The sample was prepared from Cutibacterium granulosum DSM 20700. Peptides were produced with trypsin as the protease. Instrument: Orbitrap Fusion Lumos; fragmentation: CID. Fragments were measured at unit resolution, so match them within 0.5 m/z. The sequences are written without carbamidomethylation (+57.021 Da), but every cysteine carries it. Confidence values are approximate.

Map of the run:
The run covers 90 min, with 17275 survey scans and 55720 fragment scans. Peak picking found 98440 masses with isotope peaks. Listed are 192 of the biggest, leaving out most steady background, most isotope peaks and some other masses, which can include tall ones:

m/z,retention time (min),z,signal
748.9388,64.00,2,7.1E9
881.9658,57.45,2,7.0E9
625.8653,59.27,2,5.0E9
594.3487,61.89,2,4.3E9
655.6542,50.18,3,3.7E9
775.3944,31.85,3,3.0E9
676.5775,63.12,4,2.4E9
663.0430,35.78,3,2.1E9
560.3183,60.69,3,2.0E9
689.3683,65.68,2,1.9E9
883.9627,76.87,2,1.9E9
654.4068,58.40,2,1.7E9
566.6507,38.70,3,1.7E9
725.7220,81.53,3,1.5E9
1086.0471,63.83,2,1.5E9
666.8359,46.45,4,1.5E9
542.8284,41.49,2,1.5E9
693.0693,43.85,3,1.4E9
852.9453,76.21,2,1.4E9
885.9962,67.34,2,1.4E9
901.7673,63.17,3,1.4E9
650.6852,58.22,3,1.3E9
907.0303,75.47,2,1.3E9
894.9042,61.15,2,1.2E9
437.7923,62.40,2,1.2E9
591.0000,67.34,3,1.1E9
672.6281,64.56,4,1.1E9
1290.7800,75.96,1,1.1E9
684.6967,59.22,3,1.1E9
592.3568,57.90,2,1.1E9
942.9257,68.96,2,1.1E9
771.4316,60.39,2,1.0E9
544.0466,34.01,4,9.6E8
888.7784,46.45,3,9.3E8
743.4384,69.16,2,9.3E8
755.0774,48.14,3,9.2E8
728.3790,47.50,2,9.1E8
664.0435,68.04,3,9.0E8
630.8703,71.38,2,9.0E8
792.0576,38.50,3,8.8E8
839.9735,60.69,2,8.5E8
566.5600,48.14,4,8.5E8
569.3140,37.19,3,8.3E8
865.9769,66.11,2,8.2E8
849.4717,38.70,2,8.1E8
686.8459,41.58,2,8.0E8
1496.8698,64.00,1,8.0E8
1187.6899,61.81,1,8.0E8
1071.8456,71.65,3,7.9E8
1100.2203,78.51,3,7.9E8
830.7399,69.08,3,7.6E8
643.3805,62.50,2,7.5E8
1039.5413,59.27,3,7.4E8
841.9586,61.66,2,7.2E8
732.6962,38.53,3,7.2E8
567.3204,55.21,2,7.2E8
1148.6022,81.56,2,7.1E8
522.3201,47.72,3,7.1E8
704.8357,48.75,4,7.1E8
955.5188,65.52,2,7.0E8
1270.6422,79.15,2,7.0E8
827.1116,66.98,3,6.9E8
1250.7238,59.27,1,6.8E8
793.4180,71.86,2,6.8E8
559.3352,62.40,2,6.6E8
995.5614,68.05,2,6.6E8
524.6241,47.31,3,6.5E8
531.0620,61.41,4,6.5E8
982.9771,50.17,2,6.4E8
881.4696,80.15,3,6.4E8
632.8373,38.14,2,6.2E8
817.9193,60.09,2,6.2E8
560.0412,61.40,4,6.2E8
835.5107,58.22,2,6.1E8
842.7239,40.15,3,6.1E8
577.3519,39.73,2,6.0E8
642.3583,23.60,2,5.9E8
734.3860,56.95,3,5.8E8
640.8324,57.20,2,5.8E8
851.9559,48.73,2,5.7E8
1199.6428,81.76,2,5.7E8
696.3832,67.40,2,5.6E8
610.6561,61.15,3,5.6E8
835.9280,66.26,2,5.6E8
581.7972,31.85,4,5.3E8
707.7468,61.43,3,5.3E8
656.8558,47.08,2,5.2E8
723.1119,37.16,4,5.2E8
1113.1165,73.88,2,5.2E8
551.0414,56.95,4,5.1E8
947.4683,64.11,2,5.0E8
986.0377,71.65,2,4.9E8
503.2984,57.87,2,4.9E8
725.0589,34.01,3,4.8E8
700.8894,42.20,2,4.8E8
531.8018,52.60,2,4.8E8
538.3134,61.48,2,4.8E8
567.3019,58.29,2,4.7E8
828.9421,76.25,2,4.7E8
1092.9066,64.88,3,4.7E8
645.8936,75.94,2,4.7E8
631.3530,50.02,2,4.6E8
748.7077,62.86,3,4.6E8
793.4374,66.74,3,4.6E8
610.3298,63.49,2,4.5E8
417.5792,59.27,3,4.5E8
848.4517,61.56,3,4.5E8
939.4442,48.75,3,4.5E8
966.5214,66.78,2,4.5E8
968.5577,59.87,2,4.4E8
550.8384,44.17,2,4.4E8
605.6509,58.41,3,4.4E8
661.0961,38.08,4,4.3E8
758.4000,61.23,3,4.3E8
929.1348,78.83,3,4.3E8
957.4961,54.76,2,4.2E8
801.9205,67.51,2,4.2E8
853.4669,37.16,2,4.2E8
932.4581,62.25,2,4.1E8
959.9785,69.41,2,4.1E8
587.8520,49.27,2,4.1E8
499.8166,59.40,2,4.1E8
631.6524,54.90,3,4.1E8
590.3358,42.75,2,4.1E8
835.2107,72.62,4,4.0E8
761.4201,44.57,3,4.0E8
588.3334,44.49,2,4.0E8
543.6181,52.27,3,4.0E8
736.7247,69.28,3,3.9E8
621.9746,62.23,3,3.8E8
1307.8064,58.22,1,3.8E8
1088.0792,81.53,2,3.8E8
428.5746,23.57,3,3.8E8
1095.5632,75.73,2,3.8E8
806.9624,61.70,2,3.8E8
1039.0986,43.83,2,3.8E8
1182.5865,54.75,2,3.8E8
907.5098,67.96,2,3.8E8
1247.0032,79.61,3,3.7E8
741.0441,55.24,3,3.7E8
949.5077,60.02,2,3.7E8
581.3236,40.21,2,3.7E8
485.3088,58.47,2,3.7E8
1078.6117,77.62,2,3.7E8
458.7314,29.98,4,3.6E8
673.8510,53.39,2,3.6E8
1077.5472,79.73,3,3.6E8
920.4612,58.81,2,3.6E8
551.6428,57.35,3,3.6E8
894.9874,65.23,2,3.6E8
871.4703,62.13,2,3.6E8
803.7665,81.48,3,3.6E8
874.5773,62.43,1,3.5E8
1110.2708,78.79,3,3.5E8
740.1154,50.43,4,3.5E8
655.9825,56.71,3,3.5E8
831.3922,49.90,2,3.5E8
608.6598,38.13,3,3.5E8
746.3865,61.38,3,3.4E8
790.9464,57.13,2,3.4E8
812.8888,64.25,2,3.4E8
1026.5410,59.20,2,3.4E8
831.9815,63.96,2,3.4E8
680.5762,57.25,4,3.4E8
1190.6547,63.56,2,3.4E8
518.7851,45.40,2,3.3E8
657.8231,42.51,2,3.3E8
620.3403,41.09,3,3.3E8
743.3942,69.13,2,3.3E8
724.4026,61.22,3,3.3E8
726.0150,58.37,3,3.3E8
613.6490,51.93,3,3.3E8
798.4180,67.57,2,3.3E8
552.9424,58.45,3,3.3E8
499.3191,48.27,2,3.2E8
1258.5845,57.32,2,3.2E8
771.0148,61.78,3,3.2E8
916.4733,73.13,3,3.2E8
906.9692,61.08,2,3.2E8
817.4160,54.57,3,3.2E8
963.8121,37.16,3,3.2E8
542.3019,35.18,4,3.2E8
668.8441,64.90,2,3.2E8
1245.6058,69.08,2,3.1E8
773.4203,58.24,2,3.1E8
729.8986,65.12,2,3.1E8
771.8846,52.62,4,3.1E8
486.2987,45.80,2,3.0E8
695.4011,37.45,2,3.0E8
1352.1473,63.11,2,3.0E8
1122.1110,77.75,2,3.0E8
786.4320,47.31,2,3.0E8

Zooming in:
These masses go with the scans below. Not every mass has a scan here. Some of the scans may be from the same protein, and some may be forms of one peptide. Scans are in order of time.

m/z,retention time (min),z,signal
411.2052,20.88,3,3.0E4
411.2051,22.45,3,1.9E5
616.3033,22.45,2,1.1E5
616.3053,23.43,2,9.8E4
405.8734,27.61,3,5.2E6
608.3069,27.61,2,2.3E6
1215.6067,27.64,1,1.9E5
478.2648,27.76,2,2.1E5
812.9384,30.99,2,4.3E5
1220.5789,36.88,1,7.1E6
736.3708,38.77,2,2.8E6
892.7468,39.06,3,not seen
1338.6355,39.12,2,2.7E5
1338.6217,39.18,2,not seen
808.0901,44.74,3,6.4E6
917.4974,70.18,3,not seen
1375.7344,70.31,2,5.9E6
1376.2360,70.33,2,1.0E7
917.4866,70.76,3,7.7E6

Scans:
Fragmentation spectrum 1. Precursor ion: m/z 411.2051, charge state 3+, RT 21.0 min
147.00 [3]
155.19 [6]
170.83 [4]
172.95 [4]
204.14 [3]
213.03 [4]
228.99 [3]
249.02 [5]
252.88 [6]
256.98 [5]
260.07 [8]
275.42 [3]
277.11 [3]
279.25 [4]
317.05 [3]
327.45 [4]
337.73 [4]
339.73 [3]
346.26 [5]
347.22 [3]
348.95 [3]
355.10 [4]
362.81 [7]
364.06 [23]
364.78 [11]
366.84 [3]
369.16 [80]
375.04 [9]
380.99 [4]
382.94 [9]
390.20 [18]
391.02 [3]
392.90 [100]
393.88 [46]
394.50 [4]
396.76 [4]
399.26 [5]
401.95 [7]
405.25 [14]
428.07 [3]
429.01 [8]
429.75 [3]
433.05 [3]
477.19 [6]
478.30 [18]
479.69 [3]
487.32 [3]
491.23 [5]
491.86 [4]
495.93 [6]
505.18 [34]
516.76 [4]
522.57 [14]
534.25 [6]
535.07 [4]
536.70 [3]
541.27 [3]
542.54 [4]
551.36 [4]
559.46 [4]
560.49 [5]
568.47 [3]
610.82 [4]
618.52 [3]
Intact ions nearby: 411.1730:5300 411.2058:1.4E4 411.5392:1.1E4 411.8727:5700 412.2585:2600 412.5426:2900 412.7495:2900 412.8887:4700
Call: M(ox)EIDIHTTAGK
Certainty: very strong, 99%
From: Methylmalonyl-CoA carboxyltransferase (L860_02250, A0A9X5LUY7)
Interpreted peaks: 204.14 (y2), 277.11 (b2), 364.06 (y7++), 369.16 (b6-H2O++), 390.20 (b3), 391.02 (b3 isotope), 405.25 (p-H2O+++), 478.30 (y9++), 505.18 (b4)

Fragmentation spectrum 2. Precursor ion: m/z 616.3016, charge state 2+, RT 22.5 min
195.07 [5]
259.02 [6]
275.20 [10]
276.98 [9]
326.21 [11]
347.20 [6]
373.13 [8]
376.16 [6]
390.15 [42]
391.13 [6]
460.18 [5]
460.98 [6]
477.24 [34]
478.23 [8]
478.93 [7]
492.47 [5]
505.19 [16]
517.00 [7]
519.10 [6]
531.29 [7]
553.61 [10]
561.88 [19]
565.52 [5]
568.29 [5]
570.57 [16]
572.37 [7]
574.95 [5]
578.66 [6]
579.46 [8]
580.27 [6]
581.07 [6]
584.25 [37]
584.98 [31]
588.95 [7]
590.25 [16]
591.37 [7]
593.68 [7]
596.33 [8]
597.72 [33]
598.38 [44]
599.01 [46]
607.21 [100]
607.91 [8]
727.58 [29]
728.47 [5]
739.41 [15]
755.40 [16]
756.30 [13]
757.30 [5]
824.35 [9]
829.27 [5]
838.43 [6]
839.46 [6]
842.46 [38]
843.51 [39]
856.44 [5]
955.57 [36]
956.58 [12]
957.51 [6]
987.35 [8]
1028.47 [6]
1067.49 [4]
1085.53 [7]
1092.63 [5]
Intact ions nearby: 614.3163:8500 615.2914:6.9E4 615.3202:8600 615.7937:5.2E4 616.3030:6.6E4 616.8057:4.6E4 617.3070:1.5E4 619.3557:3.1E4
Same neutral mass as scan 1, at another charge, but 2 min later. Recurring here: scan 1's b2, b3 and b4.
Call: M(ox)EIDIHTTAGK
Certainty: very strong, 99%
From: Methylmalonyl-CoA carboxyltransferase (L860_02250, A0A9X5LUY7)
Interpreted peaks: 259.02 (b2-H2O), 275.20 (y3), 276.98 (b2), 373.13 (b3-NH3), 376.16 (y4), 390.15 (b3), 391.13 (b3 isotope), 460.18 (y5-NH3), 477.24 (y5), 478.23 (y5 isotope), 505.19 (b4), 596.33 (y6-H2O), 607.21 (p-H2O++), 727.58 (y7), 728.47 (y7 isotope), 755.40 (b6), 824.35 (y8-H2O), 838.43 (b7-H2O), 842.46 (y8), 856.44 (b7), 955.57 (y9), 956.58 (y9 isotope), 1028.47 (b9), 1085.53 (b10)

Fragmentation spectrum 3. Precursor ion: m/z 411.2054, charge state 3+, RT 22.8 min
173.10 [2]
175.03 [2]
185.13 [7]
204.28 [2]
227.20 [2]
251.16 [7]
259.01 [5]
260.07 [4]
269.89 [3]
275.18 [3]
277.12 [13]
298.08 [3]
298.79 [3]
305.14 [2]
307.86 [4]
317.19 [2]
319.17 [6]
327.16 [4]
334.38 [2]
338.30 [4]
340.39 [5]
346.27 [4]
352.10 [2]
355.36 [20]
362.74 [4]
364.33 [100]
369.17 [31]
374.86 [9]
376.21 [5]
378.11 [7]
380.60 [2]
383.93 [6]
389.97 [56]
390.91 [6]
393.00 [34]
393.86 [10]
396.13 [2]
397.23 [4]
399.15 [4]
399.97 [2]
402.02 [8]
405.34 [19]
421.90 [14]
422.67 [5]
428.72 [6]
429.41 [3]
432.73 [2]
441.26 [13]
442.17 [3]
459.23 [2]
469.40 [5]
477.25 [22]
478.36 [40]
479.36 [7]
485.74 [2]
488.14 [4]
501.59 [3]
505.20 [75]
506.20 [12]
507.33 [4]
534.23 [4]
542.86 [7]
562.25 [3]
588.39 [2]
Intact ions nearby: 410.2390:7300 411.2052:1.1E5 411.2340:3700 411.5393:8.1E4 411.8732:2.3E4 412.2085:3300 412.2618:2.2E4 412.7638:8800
The same precursor as scan 1, but 2 min later. The peaks in common include scan 1's b2, b3, b4, y7++ and y9++.
Call: M(ox)EIDIHTTAGK
Certainty: very strong, 99%
From: Methylmalonyl-CoA carboxyltransferase (L860_02250, A0A9X5LUY7)
Interpreted peaks: 275.18 (y3), 277.12 (b2), 355.36 (y7-H2O++), 364.33 (y7++), 369.17 (b6-H2O++), 376.21 (y4), 389.97 (b3), 390.91 (b3 isotope), 405.34 (p-H2O+++), 421.90 (y8++), 477.25 (y5), 478.36 (y9++), 505.20 (b4), 506.20 (b4 isotope)

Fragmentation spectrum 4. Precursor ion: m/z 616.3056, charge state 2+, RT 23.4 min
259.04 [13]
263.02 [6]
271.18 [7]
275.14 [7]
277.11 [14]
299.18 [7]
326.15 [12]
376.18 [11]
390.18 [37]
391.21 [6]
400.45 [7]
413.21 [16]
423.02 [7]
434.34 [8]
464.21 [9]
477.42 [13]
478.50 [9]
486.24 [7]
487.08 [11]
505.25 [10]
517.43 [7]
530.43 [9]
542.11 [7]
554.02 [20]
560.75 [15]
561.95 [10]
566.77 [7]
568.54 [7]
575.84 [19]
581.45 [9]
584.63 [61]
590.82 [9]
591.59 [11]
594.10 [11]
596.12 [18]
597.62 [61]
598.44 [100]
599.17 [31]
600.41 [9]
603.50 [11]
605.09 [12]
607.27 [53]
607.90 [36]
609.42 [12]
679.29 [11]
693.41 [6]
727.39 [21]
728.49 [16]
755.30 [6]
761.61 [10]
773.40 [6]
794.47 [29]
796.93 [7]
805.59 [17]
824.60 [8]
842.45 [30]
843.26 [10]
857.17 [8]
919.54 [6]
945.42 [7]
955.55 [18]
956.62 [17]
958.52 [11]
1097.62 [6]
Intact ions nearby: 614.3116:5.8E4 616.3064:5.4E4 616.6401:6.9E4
The same neutral mass as scan 3, at another charge. Recurring here: scan 3's b2, b3, b4, y3, y4 and y5.
Call: M(ox)EIDIHTTAGK
Certainty: very strong, 99%
From: Methylmalonyl-CoA carboxyltransferase (L860_02250, A0A9X5LUY7)
Interpreted peaks: 259.04 (b2-H2O), 275.14 (y3), 277.11 (b2), 376.18 (y4), 390.18 (b3), 391.21 (b3 isotope), 477.42 (y5), 505.25 (b4), 607.27 (p-H2O++), 727.39 (y7), 755.30 (b6), 842.45 (y8), 843.26 (y8 isotope), 955.55 (y9)

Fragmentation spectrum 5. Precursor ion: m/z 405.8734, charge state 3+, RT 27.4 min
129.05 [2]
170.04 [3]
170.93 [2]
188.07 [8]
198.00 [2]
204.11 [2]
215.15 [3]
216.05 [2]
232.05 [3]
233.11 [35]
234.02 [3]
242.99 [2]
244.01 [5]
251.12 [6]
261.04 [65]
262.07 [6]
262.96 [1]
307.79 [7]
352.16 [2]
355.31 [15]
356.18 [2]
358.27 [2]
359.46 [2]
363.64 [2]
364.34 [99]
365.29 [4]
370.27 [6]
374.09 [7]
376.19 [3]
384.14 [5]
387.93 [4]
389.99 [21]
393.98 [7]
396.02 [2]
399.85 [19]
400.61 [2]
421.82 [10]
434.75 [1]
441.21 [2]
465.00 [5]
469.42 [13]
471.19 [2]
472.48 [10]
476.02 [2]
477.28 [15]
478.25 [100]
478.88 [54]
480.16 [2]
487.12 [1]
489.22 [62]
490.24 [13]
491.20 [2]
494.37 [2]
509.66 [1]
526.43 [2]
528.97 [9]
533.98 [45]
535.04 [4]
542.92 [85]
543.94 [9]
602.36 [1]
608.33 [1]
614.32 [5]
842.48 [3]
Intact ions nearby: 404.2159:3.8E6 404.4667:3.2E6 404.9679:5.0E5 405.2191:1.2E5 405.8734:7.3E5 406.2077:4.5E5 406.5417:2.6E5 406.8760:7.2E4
Against scan 2, this peptide measures about 15.99 Da lighter. The peaks in common include scan 2's y4, y5 and y8. Shifted by that mass: scan 2's b2 to 261.04, b3 to 374.09, b4 to 489.22.
Call: MEIDIHTTAGK
Certainty: very strong, 99%
From: Methylmalonyl-CoA carboxyltransferase (L860_02250, A0A9X5LUY7)
Interpreted peaks: 204.11 (y2), 233.11 (a2), 261.04 (b2), 307.79 (y6++), 355.31 (y7-H2O++), 364.34 (y7++), 370.27 (b6++), 374.09 (b3), 376.19 (y4), 399.85 (p-H2O+++), 421.82 (y8++), 469.42 (y9-H2O++), 477.28 (y5), 478.25 (y9++), 489.22 (b4), 490.24 (b4 isotope), 533.98 (y10-H2O++), 542.92 (y10++), 614.32 (y6), 842.48 (y8)

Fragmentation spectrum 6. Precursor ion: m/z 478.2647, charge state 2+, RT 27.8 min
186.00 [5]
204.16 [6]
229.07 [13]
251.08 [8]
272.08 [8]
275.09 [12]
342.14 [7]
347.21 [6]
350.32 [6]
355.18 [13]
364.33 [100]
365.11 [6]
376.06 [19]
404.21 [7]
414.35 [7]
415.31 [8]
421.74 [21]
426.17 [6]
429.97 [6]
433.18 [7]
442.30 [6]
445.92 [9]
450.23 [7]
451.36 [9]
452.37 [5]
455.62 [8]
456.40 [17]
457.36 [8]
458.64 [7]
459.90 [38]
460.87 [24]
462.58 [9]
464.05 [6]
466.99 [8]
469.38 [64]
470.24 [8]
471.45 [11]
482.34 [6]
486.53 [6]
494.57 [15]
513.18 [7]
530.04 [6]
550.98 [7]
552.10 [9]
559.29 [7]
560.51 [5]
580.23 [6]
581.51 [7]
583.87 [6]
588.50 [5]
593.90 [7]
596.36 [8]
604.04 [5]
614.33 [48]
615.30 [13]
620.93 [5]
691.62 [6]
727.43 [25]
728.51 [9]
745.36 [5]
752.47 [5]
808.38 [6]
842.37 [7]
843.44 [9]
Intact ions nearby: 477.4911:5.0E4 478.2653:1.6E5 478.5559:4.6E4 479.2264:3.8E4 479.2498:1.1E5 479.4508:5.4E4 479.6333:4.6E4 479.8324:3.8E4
Compared with scan 5, the neutral mass is about 260.08 Da lighter. Recurring here: scan 5's y2, y4, y6, y7++, y8 and y8++. Moved by the same mass: that scan's b4 to 229.07 (b2 here).
Call: IDIHTTAGK
Certainty: very strong, 99%
From: Methylmalonyl-CoA carboxyltransferase (L860_02250, A0A9X5LUY7)
Interpreted peaks: 204.16 (y2), 229.07 (b2), 275.09 (y3), 342.14 (b3), 355.18 (y7-H2O++), 364.33 (y7++), 376.06 (y4), 421.74 (y8++), 469.38 (p-H2O++), 580.23 (b5), 596.36 (y6-H2O), 614.33 (y6), 615.30 (y6 isotope), 727.43 (y7), 728.51 (y7 isotope), 752.47 (b7), 842.37 (y8)

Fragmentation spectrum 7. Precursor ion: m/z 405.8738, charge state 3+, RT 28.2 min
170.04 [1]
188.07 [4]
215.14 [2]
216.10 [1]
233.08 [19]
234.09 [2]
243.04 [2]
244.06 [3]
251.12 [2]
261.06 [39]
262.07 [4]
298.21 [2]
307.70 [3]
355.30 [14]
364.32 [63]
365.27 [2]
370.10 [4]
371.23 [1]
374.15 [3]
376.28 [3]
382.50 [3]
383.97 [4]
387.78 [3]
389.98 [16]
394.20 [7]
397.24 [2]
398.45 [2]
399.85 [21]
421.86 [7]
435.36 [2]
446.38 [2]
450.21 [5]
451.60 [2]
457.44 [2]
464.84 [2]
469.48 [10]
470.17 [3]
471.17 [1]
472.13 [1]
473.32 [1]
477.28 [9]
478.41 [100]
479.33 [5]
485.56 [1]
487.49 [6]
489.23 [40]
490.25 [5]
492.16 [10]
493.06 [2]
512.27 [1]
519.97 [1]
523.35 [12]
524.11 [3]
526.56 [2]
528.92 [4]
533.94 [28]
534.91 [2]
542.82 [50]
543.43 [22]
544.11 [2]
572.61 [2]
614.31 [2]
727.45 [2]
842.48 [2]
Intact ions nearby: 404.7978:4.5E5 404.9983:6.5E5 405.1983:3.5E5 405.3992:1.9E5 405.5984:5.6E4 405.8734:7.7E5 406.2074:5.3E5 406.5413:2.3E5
Same precursor as scan 5. The peaks in common include scan 5's y4, y5, y6, y6++, y7++, y8++, y9++ and y10++.
Call: MEIDIHTTAGK
Certainty: very strong, 99%
From: Methylmalonyl-CoA carboxyltransferase (L860_02250, A0A9X5LUY7)
Interpreted peaks: 233.08 (a2), 261.06 (b2), 307.70 (y6++), 355.30 (y7-H2O++), 364.32 (y7++), 370.10 (b6++), 374.15 (b3), 376.28 (y4), 399.85 (p-H2O+++), 421.86 (y8++), 469.48 (y9-H2O++), 477.28 (y5), 478.41 (y9++), 489.23 (b4), 490.25 (b4 isotope), 533.94 (y10-H2O++), 542.82 (y10++), 614.31 (y6), 727.45 (y7)

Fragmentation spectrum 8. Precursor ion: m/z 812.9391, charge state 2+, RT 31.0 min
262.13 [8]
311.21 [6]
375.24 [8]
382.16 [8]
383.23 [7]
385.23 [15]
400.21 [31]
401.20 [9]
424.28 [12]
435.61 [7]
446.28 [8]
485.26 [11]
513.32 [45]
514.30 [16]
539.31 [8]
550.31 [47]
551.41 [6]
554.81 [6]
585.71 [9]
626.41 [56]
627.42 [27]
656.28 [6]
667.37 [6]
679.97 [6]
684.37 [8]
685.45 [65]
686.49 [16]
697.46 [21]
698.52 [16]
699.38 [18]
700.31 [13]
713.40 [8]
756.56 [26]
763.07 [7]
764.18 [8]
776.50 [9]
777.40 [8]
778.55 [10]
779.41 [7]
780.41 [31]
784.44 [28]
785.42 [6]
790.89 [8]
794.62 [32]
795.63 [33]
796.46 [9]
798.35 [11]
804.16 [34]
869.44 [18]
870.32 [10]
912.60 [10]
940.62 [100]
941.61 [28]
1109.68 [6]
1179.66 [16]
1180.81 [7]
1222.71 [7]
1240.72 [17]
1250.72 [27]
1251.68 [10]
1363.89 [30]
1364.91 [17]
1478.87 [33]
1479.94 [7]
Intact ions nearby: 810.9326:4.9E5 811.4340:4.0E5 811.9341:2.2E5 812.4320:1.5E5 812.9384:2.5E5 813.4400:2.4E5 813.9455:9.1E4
Call: RIDEAVNAAPAAAIDK
Certainty: very strong, 99%
From: Methylmalonyl-CoA carboxyltransferase (L860_02250, A0A9X5LUY7)
Interpreted peaks: 262.13 (y2), 375.24 (y3), 385.23 (b3), 446.28 (y4), 514.30 (b4), 554.81 (b11++), 684.37 (b6), 685.45 (y7), 686.49 (y7 isotope), 756.56 (y8), 780.41 (b7-H2O), 798.35 (b7), 804.16 (p-H2O++), 869.44 (b8), 870.32 (b8 isotope), 912.60 (a9), 940.62 (b9), 941.61 (y10), 1179.66 (b12), 1180.81 (b12 isotope), 1240.72 (y13), 1250.72 (b13), 1251.68 (b13 isotope), 1363.89 (b14), 1364.91 (b14 isotope), 1478.87 (b15), 1479.94 (b15 isotope)

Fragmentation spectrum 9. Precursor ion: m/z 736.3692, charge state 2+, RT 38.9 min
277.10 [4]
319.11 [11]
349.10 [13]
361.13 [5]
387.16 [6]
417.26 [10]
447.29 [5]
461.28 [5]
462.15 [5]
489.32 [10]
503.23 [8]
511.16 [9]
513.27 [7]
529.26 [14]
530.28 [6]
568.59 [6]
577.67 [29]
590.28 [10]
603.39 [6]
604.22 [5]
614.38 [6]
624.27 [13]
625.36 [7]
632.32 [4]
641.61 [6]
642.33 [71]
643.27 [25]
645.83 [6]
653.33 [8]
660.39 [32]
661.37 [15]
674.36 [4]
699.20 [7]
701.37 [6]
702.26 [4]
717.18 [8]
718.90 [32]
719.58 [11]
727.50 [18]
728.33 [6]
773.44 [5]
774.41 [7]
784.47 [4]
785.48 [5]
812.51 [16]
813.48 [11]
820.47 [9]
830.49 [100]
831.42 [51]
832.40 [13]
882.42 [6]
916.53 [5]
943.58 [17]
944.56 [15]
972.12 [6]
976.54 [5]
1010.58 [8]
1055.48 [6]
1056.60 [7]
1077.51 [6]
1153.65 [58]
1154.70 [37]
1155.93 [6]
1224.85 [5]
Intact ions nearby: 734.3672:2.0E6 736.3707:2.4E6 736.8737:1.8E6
Call: TGCPLIGINEGGGAR
Certainty: very strong, 99%
From: Methylmalonyl-CoA carboxyltransferase (L860_02250, A0A9X5LUY7)
Interpreted peaks: 319.11 (b3), 417.26 (y5), 511.16 (b5-H2O), 529.26 (b5), 530.28 (b5 isotope), 577.67 (y12++), 614.38 (a6), 624.27 (b6-H2O), 642.33 (b6), 660.39 (y7), 661.37 (y7 isotope), 727.50 (p-H2O++), 773.44 (y8), 784.47 (a8), 812.51 (b8), 813.48 (b8 isotope), 830.49 (y9), 831.42 (y9 isotope), 943.58 (y10), 1055.48 (b10), 1056.60 (y11), 1153.65 (y12), 1154.70 (y12 isotope)

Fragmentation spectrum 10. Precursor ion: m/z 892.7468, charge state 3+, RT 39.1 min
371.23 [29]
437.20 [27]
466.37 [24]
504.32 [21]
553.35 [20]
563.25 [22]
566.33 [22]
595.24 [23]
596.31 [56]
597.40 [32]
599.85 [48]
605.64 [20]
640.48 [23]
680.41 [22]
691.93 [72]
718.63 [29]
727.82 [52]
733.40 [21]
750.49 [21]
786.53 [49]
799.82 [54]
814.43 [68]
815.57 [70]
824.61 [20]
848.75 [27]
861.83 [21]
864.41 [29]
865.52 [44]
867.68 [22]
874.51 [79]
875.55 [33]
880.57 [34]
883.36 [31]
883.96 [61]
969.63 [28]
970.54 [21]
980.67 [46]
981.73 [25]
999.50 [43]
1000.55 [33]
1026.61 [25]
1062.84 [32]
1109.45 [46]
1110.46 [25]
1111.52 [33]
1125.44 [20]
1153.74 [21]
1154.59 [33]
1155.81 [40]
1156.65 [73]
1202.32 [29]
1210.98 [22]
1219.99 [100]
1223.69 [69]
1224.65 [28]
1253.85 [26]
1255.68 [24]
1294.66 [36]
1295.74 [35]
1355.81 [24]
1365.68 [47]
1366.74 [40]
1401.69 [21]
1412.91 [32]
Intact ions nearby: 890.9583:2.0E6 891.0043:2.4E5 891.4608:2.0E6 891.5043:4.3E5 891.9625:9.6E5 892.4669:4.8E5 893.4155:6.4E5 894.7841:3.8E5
Call: THSQVSGNSHYLAANEDDALEYVR
Certainty: very strong, 99%
From: Methylmalonyl-CoA carboxyltransferase (L860_02250, A0A9X5LUY7)
Interpreted peaks: 437.20 (b4-NH3 or y3), 553.35 (b5), 566.33 (y4), 599.85 (b11++), 640.48 (b6), 680.41 (b7-NH3), 691.93 (b13++), 718.63 (b14-H2O++), 727.82 (b14++), 733.40 (y6-NH3), 750.49 (y6), 848.75 (b16++), 865.52 (y7), 980.67 (y8), 981.73 (y8 isotope), 999.50 (b19++), 1062.84 (y19++), 1109.45 (y9), 1110.46 (y9 isotope), 1202.32 (b22++), 1219.99 (y22++), 1223.69 (y10), 1224.65 (y10 isotope), 1294.66 (y11), 1295.74 (y11 isotope), 1365.68 (y12), 1366.74 (y12 isotope)

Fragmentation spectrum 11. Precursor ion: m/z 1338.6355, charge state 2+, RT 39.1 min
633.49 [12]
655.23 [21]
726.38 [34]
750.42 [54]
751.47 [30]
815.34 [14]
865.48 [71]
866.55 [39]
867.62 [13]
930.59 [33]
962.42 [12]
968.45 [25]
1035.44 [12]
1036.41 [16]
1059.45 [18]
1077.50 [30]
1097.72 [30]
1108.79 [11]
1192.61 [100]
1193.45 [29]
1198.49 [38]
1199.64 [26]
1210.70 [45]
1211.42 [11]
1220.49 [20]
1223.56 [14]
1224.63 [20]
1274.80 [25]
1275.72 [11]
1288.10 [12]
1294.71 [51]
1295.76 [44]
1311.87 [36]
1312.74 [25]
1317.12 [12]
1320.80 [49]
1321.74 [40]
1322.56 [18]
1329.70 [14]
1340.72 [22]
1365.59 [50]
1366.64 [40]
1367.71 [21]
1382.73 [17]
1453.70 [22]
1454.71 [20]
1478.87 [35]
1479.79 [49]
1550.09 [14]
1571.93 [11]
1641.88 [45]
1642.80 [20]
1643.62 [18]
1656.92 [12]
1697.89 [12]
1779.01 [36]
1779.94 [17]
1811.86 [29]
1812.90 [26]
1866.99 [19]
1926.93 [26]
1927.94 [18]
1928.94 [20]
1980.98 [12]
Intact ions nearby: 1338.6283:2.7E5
Same neutral mass as scan 10, in a different charge state and at about the same time. Recurring here: scan 10's y6, y7, y10, y11 and y12.
Call: THSQVSGNSHYLAANEDDALEYVR
Certainty: strong, 90%
From: Methylmalonyl-CoA carboxyltransferase (L860_02250, A0A9X5LUY7)
Interpreted peaks: 750.42 (y6), 751.47 (y6 isotope), 865.48 (y7), 866.55 (y7 isotope), 1035.44 (b10), 1198.49 (b11), 1199.64 (b11 isotope), 1223.56 (y10), 1288.10 (y23++), 1294.71 (y11), 1295.76 (y11 isotope), 1311.87 (b12), 1312.74 (b12 isotope), 1329.70 (p-H2O++), 1365.59 (y12), 1366.64 (y12 isotope), 1382.73 (b13), 1453.70 (b14), 1454.71 (b14 isotope), 1478.87 (y13), 1641.88 (y14), 1642.80 (y14 isotope), 1779.01 (y15), 1779.94 (y15 isotope), 1811.86 (b17), 1812.90 (b17 isotope), 1926.93 (b18), 1927.94 (b18 isotope), 1980.98 (b19-NH3)

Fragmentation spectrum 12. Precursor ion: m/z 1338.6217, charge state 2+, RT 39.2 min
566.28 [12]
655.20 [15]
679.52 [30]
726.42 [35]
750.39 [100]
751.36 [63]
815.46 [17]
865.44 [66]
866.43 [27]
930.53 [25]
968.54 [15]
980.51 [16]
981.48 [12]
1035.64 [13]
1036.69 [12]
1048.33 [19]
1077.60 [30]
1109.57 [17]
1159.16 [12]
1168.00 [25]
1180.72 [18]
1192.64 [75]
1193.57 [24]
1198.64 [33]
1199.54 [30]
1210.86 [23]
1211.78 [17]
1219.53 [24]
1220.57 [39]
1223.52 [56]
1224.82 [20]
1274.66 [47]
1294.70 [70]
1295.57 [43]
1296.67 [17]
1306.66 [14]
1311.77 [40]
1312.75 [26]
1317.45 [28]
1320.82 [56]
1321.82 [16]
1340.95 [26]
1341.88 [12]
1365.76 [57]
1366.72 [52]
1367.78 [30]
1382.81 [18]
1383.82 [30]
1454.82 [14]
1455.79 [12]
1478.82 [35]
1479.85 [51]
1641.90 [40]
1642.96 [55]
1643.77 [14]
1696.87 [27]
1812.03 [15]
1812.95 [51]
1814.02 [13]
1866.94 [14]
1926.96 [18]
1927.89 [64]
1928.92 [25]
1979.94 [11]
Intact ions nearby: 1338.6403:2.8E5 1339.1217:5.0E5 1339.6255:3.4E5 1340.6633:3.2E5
The same neutral mass as scan 10, at another charge and at about the same time. The peaks in common include that scan's y4, y6, y7, y8, y9, y10, y11 and y12.
Call: THSQVSGNSHYLAANEDDALEYVR
Certainty: very strong, 99%
From: Methylmalonyl-CoA carboxyltransferase (L860_02250, A0A9X5LUY7)
Interpreted peaks: 566.28 (y4), 679.52 (y5), 750.39 (y6), 751.36 (y6 isotope), 865.44 (y7), 866.43 (y7 isotope), 980.51 (y8), 981.48 (y8 isotope), 1035.64 (b10), 1109.57 (y9), 1180.72 (b11-H2O), 1198.64 (b11), 1199.54 (b11 isotope), 1210.86 (y22-H2O++), 1223.52 (y10), 1294.70 (y11), 1295.57 (y11 isotope), 1311.77 (b12), 1312.75 (b12 isotope), 1365.76 (y12), 1366.72 (y12 isotope), 1382.81 (b13), 1478.82 (y13), 1641.90 (y14), 1696.87 (b16), 1812.03 (b17), 1926.96 (b18), 1979.94 (y17 or b19-H2O)

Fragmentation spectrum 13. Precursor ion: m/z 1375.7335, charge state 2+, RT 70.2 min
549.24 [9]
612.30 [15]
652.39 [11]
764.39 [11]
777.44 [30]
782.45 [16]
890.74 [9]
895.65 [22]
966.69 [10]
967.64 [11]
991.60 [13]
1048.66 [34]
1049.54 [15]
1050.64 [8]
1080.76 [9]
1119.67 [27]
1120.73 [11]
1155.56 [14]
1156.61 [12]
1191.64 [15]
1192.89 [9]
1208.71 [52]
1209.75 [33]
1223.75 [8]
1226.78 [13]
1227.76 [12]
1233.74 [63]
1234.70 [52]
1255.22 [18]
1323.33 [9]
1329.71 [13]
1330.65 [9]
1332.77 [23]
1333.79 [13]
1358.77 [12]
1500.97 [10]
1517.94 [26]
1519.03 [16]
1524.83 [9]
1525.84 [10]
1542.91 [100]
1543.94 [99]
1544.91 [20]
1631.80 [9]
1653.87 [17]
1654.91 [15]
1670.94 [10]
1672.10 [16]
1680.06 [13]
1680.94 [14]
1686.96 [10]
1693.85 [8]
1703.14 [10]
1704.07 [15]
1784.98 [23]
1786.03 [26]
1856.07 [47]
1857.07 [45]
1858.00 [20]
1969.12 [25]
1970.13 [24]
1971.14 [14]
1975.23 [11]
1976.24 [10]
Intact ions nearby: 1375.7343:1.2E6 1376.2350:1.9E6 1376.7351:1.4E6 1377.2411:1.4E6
Call: IEGQAIGIIANQPLVNAGTLDIDASEK
Certainty: very strong, 99%
From: Methylmalonyl-CoA carboxyltransferase (L860_02250, A0A9X5LUY7)
Interpreted peaks: 549.24 (y5), 612.30 (b6), 652.39 (b7-NH3), 777.44 (y7), 782.45 (b8), 895.65 (b9), 966.69 (b10), 991.60 (y9), 1048.66 (y10), 1049.54 (y10 isotope), 1080.76 (b11), 1119.67 (y11), 1120.73 (y11 isotope), 1191.64 (b12-NH3), 1208.71 (b12), 1209.75 (b12 isotope), 1233.74 (y12), 1234.70 (y12 isotope), 1332.77 (y13), 1333.79 (y13 isotope), 1500.97 (b15-NH3), 1517.94 (b15), 1519.03 (b15 isotope), 1525.84 (y15-NH3), 1542.91 (y15), 1543.94 (y15 isotope), 1670.94 (y16), 1703.14 (b17), 1784.98 (y17), 1786.03 (y17 isotope), 1856.07 (y18), 1857.07 (y18 isotope), 1969.12 (y19), 1970.13 (y19 isotope)

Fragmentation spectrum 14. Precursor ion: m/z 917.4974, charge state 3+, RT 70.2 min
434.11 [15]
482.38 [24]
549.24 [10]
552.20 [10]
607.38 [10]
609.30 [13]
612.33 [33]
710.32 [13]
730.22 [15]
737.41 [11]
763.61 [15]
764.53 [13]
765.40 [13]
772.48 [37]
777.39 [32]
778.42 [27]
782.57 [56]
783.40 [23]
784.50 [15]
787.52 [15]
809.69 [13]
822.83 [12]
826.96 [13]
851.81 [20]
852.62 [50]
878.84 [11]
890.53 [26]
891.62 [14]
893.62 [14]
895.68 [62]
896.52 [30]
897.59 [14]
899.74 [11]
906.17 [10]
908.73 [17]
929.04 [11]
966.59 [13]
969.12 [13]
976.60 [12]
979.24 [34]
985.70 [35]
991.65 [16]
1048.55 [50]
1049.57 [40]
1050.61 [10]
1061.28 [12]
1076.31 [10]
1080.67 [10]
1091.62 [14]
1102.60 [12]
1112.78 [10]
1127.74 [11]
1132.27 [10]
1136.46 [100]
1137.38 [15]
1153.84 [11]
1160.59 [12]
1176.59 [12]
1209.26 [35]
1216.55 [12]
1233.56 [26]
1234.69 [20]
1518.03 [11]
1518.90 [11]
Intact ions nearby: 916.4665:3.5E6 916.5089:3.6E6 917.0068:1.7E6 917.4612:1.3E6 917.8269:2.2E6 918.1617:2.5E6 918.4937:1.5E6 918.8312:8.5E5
The same neutral mass as scan 13, at another charge and at about the same time. The peaks in common include scan 13's b10, b11, b15, y5, y7, y9, y10 and y12.
Call: IEGQAIGIIANQPLVNAGTLDIDASEK
Certainty: strong, 90%
From: Methylmalonyl-CoA carboxyltransferase (L860_02250, A0A9X5LUY7)
Interpreted peaks: 434.11 (y4), 482.38 (b5-NH3), 549.24 (y5), 612.33 (b6), 710.32 (b14++), 777.39 (y7), 782.57 (b8), 783.40 (b8 isotope), 890.53 (y8), 891.62 (y8 isotope), 895.68 (b9), 896.52 (b9 isotope), 966.59 (b10), 991.65 (y9), 1048.55 (y10), 1049.57 (y10 isotope), 1080.67 (b11), 1102.60 (y11-NH3), 1216.55 (y12-NH3), 1233.56 (y12), 1234.69 (y12 isotope), 1518.03 (b15), 1518.90 (b15 isotope)

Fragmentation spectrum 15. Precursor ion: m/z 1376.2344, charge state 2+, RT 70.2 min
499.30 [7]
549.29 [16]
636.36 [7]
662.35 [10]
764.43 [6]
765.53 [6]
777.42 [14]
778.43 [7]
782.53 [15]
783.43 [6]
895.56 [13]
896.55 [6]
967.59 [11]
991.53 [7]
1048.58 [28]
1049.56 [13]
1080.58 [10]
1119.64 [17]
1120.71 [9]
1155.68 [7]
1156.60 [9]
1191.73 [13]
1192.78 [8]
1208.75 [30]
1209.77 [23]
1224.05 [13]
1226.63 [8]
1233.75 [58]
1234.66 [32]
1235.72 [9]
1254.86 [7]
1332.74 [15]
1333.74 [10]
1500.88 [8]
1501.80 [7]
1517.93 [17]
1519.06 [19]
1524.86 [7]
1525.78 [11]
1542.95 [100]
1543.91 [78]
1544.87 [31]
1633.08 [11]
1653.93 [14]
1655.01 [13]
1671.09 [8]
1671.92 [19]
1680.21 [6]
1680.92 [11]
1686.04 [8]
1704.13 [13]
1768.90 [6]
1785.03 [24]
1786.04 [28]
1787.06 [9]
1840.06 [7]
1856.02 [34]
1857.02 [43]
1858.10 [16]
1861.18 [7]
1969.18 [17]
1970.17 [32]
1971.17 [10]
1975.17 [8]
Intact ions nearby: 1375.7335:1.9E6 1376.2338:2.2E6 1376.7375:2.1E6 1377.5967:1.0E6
Compared with scan 14, the neutral mass is about 0.98 Da heavier. Recurring here: that scan's b8, b9, b11, y5, y7, y9, y10 and y12.
Call: IEGQAIGIIANQ(deam)PLVNAGTLDIDASEK
Certainty: moderate, 65%
Alternative assignments: IEGQAIGIIAN(deam)QPLVNAGTLDIDASEK (very weak, 15%); IEGQAIGIIANQPLVN(deam)AGTLDIDASEK (very weak, 10%)
From: Methylmalonyl-CoA carboxyltransferase (L860_02250, A0A9X5LUY7)
Interpreted peaks, taking the likeliest candidate: 499.30 (b5), 549.29 (y5), 662.35 (y6), 764.43 (b8-H2O), 765.53 (b8-NH3), 777.42 (y7), 778.43 (y7 isotope), 782.53 (b8), 783.43 (b8 isotope), 895.56 (b9), 896.55 (b9 isotope), 991.53 (y9), 1048.58 (y10), 1049.56 (y10 isotope), 1080.58 (b11), 1119.64 (y11), 1120.71 (y11 isotope), 1191.73 (b12-H2O), 1209.77 (b12), 1226.63 (y24++), 1233.75 (y12), 1234.66 (y12 isotope), 1332.74 (y13), 1333.74 (y13 isotope), 1500.88 (b15-H2O), 1501.80 (b15-H2O isotope), 1519.06 (b15), 1524.86 (y15-H2O), 1525.78 (y15-NH3), 1542.95 (y15), 1543.91 (y15 isotope), 1633.08 (b16), 1653.93 (y16-H2O), 1655.01 (y16-H2O isotope), 1671.92 (y16), 1686.04 (b17-H2O), 1704.13 (b17), 1768.90 (y17-NH3), 1840.06 (y18-NH3), 1857.02 (y18), 1858.10 (y18 isotope), 1970.17 (y19), 1971.17 (y19 isotope), 1975.17 (b20)

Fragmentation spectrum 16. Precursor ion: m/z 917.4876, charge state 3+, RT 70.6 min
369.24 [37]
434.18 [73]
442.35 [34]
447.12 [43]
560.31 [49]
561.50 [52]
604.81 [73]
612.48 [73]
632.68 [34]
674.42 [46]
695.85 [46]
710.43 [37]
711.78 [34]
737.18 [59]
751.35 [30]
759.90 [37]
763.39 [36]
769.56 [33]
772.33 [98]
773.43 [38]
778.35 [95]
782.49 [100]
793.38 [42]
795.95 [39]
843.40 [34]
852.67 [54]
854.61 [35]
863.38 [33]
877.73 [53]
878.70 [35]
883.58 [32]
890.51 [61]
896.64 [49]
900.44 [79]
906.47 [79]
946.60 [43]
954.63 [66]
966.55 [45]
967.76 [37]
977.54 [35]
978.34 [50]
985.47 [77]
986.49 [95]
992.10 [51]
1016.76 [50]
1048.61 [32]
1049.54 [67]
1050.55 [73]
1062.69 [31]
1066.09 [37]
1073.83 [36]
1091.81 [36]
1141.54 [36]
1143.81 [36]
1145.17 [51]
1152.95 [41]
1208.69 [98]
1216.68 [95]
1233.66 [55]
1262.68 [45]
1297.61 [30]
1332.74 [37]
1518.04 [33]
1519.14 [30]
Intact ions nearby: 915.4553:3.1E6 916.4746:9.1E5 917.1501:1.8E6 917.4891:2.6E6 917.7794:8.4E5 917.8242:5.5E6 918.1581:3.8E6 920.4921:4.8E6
Same neutral mass as scan 13, in a different charge state and at about the same time. Shared peaks include that scan's b6, b8, b10, b12, y10, y12 and y13.
Call: IEGQAIGIIANQPLVNAGTLDIDASEK
Certainty: strong, 90%
From: Methylmalonyl-CoA carboxyltransferase (L860_02250, A0A9X5LUY7)
Interpreted peaks: 434.18 (y4), 612.48 (b6), 782.49 (b8), 890.51 (y8), 966.55 (b10), 1048.61 (y10), 1062.69 (b11-H2O), 1208.69 (b12), 1233.66 (y12), 1332.74 (y13)

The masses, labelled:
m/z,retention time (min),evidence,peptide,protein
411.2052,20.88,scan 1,M(ox)EIDIHTTAGK,Methylmalonyl-CoA carboxyltransferase (A0A9X5LUY7)
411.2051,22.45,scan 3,M(ox)EIDIHTTAGK,Methylmalonyl-CoA carboxyltransferase (A0A9X5LUY7)
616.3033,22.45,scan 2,M(ox)EIDIHTTAGK,Methylmalonyl-CoA carboxyltransferase (A0A9X5LUY7)
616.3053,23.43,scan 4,M(ox)EIDIHTTAGK,Methylmalonyl-CoA carboxyltransferase (A0A9X5LUY7)
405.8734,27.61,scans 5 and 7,MEIDIHTTAGK,Methylmalonyl-CoA carboxyltransferase (A0A9X5LUY7)
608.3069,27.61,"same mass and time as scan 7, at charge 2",MEIDIHTTAGK,Methylmalonyl-CoA carboxyltransferase (A0A9X5LUY7)
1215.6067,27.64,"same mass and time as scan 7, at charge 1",MEIDIHTTAGK,Methylmalonyl-CoA carboxyltransferase (A0A9X5LUY7)
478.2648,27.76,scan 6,IDIHTTAGK,Methylmalonyl-CoA carboxyltransferase (A0A9X5LUY7)
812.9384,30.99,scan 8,RIDEAVNAAPAAAIDK,Methylmalonyl-CoA carboxyltransferase (A0A9X5LUY7)
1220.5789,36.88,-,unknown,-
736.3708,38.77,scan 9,TGCPLIGINEGGGAR,Methylmalonyl-CoA carboxyltransferase (A0A9X5LUY7)
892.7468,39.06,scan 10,THSQVSGNSHYLAANEDDALEYVR,Methylmalonyl-CoA carboxyltransferase (A0A9X5LUY7)
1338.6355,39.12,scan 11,THSQVSGNSHYLAANEDDALEYVR,Methylmalonyl-CoA carboxyltransferase (A0A9X5LUY7)
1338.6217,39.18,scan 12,THSQVSGNSHYLAANEDDALEYVR,Methylmalonyl-CoA carboxyltransferase (A0A9X5LUY7)
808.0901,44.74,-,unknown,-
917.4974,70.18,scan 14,IEGQAIGIIANQPLVNAGTLDIDASEK,Methylmalonyl-CoA carboxyltransferase (A0A9X5LUY7)
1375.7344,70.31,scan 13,IEGQAIGIIANQPLVNAGTLDIDASEK,Methylmalonyl-CoA carboxyltransferase (A0A9X5LUY7)
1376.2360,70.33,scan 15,IEGQAIGIIANQ(deam)PLVNAGTLDIDASEK (uncertain),Methylmalonyl-CoA carboxyltransferase (A0A9X5LUY7)
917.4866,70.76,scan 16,IEGQAIGIIANQPLVNAGTLDIDASEK,Methylmalonyl-CoA carboxyltransferase (A0A9X5LUY7)

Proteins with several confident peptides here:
- Scans 1, 2, 3, 4, 5, 6, 7, 8, 9, 10, 11, 12, 13, 14, 15 and 16: 6 peptides of Methylmalonyl-CoA carboxyltransferase (L860_02250, A0A9X5LUY7). These scans cover residues 1-11, 18-33, 125-139, 223-246 and 325-351 of its 525 residues.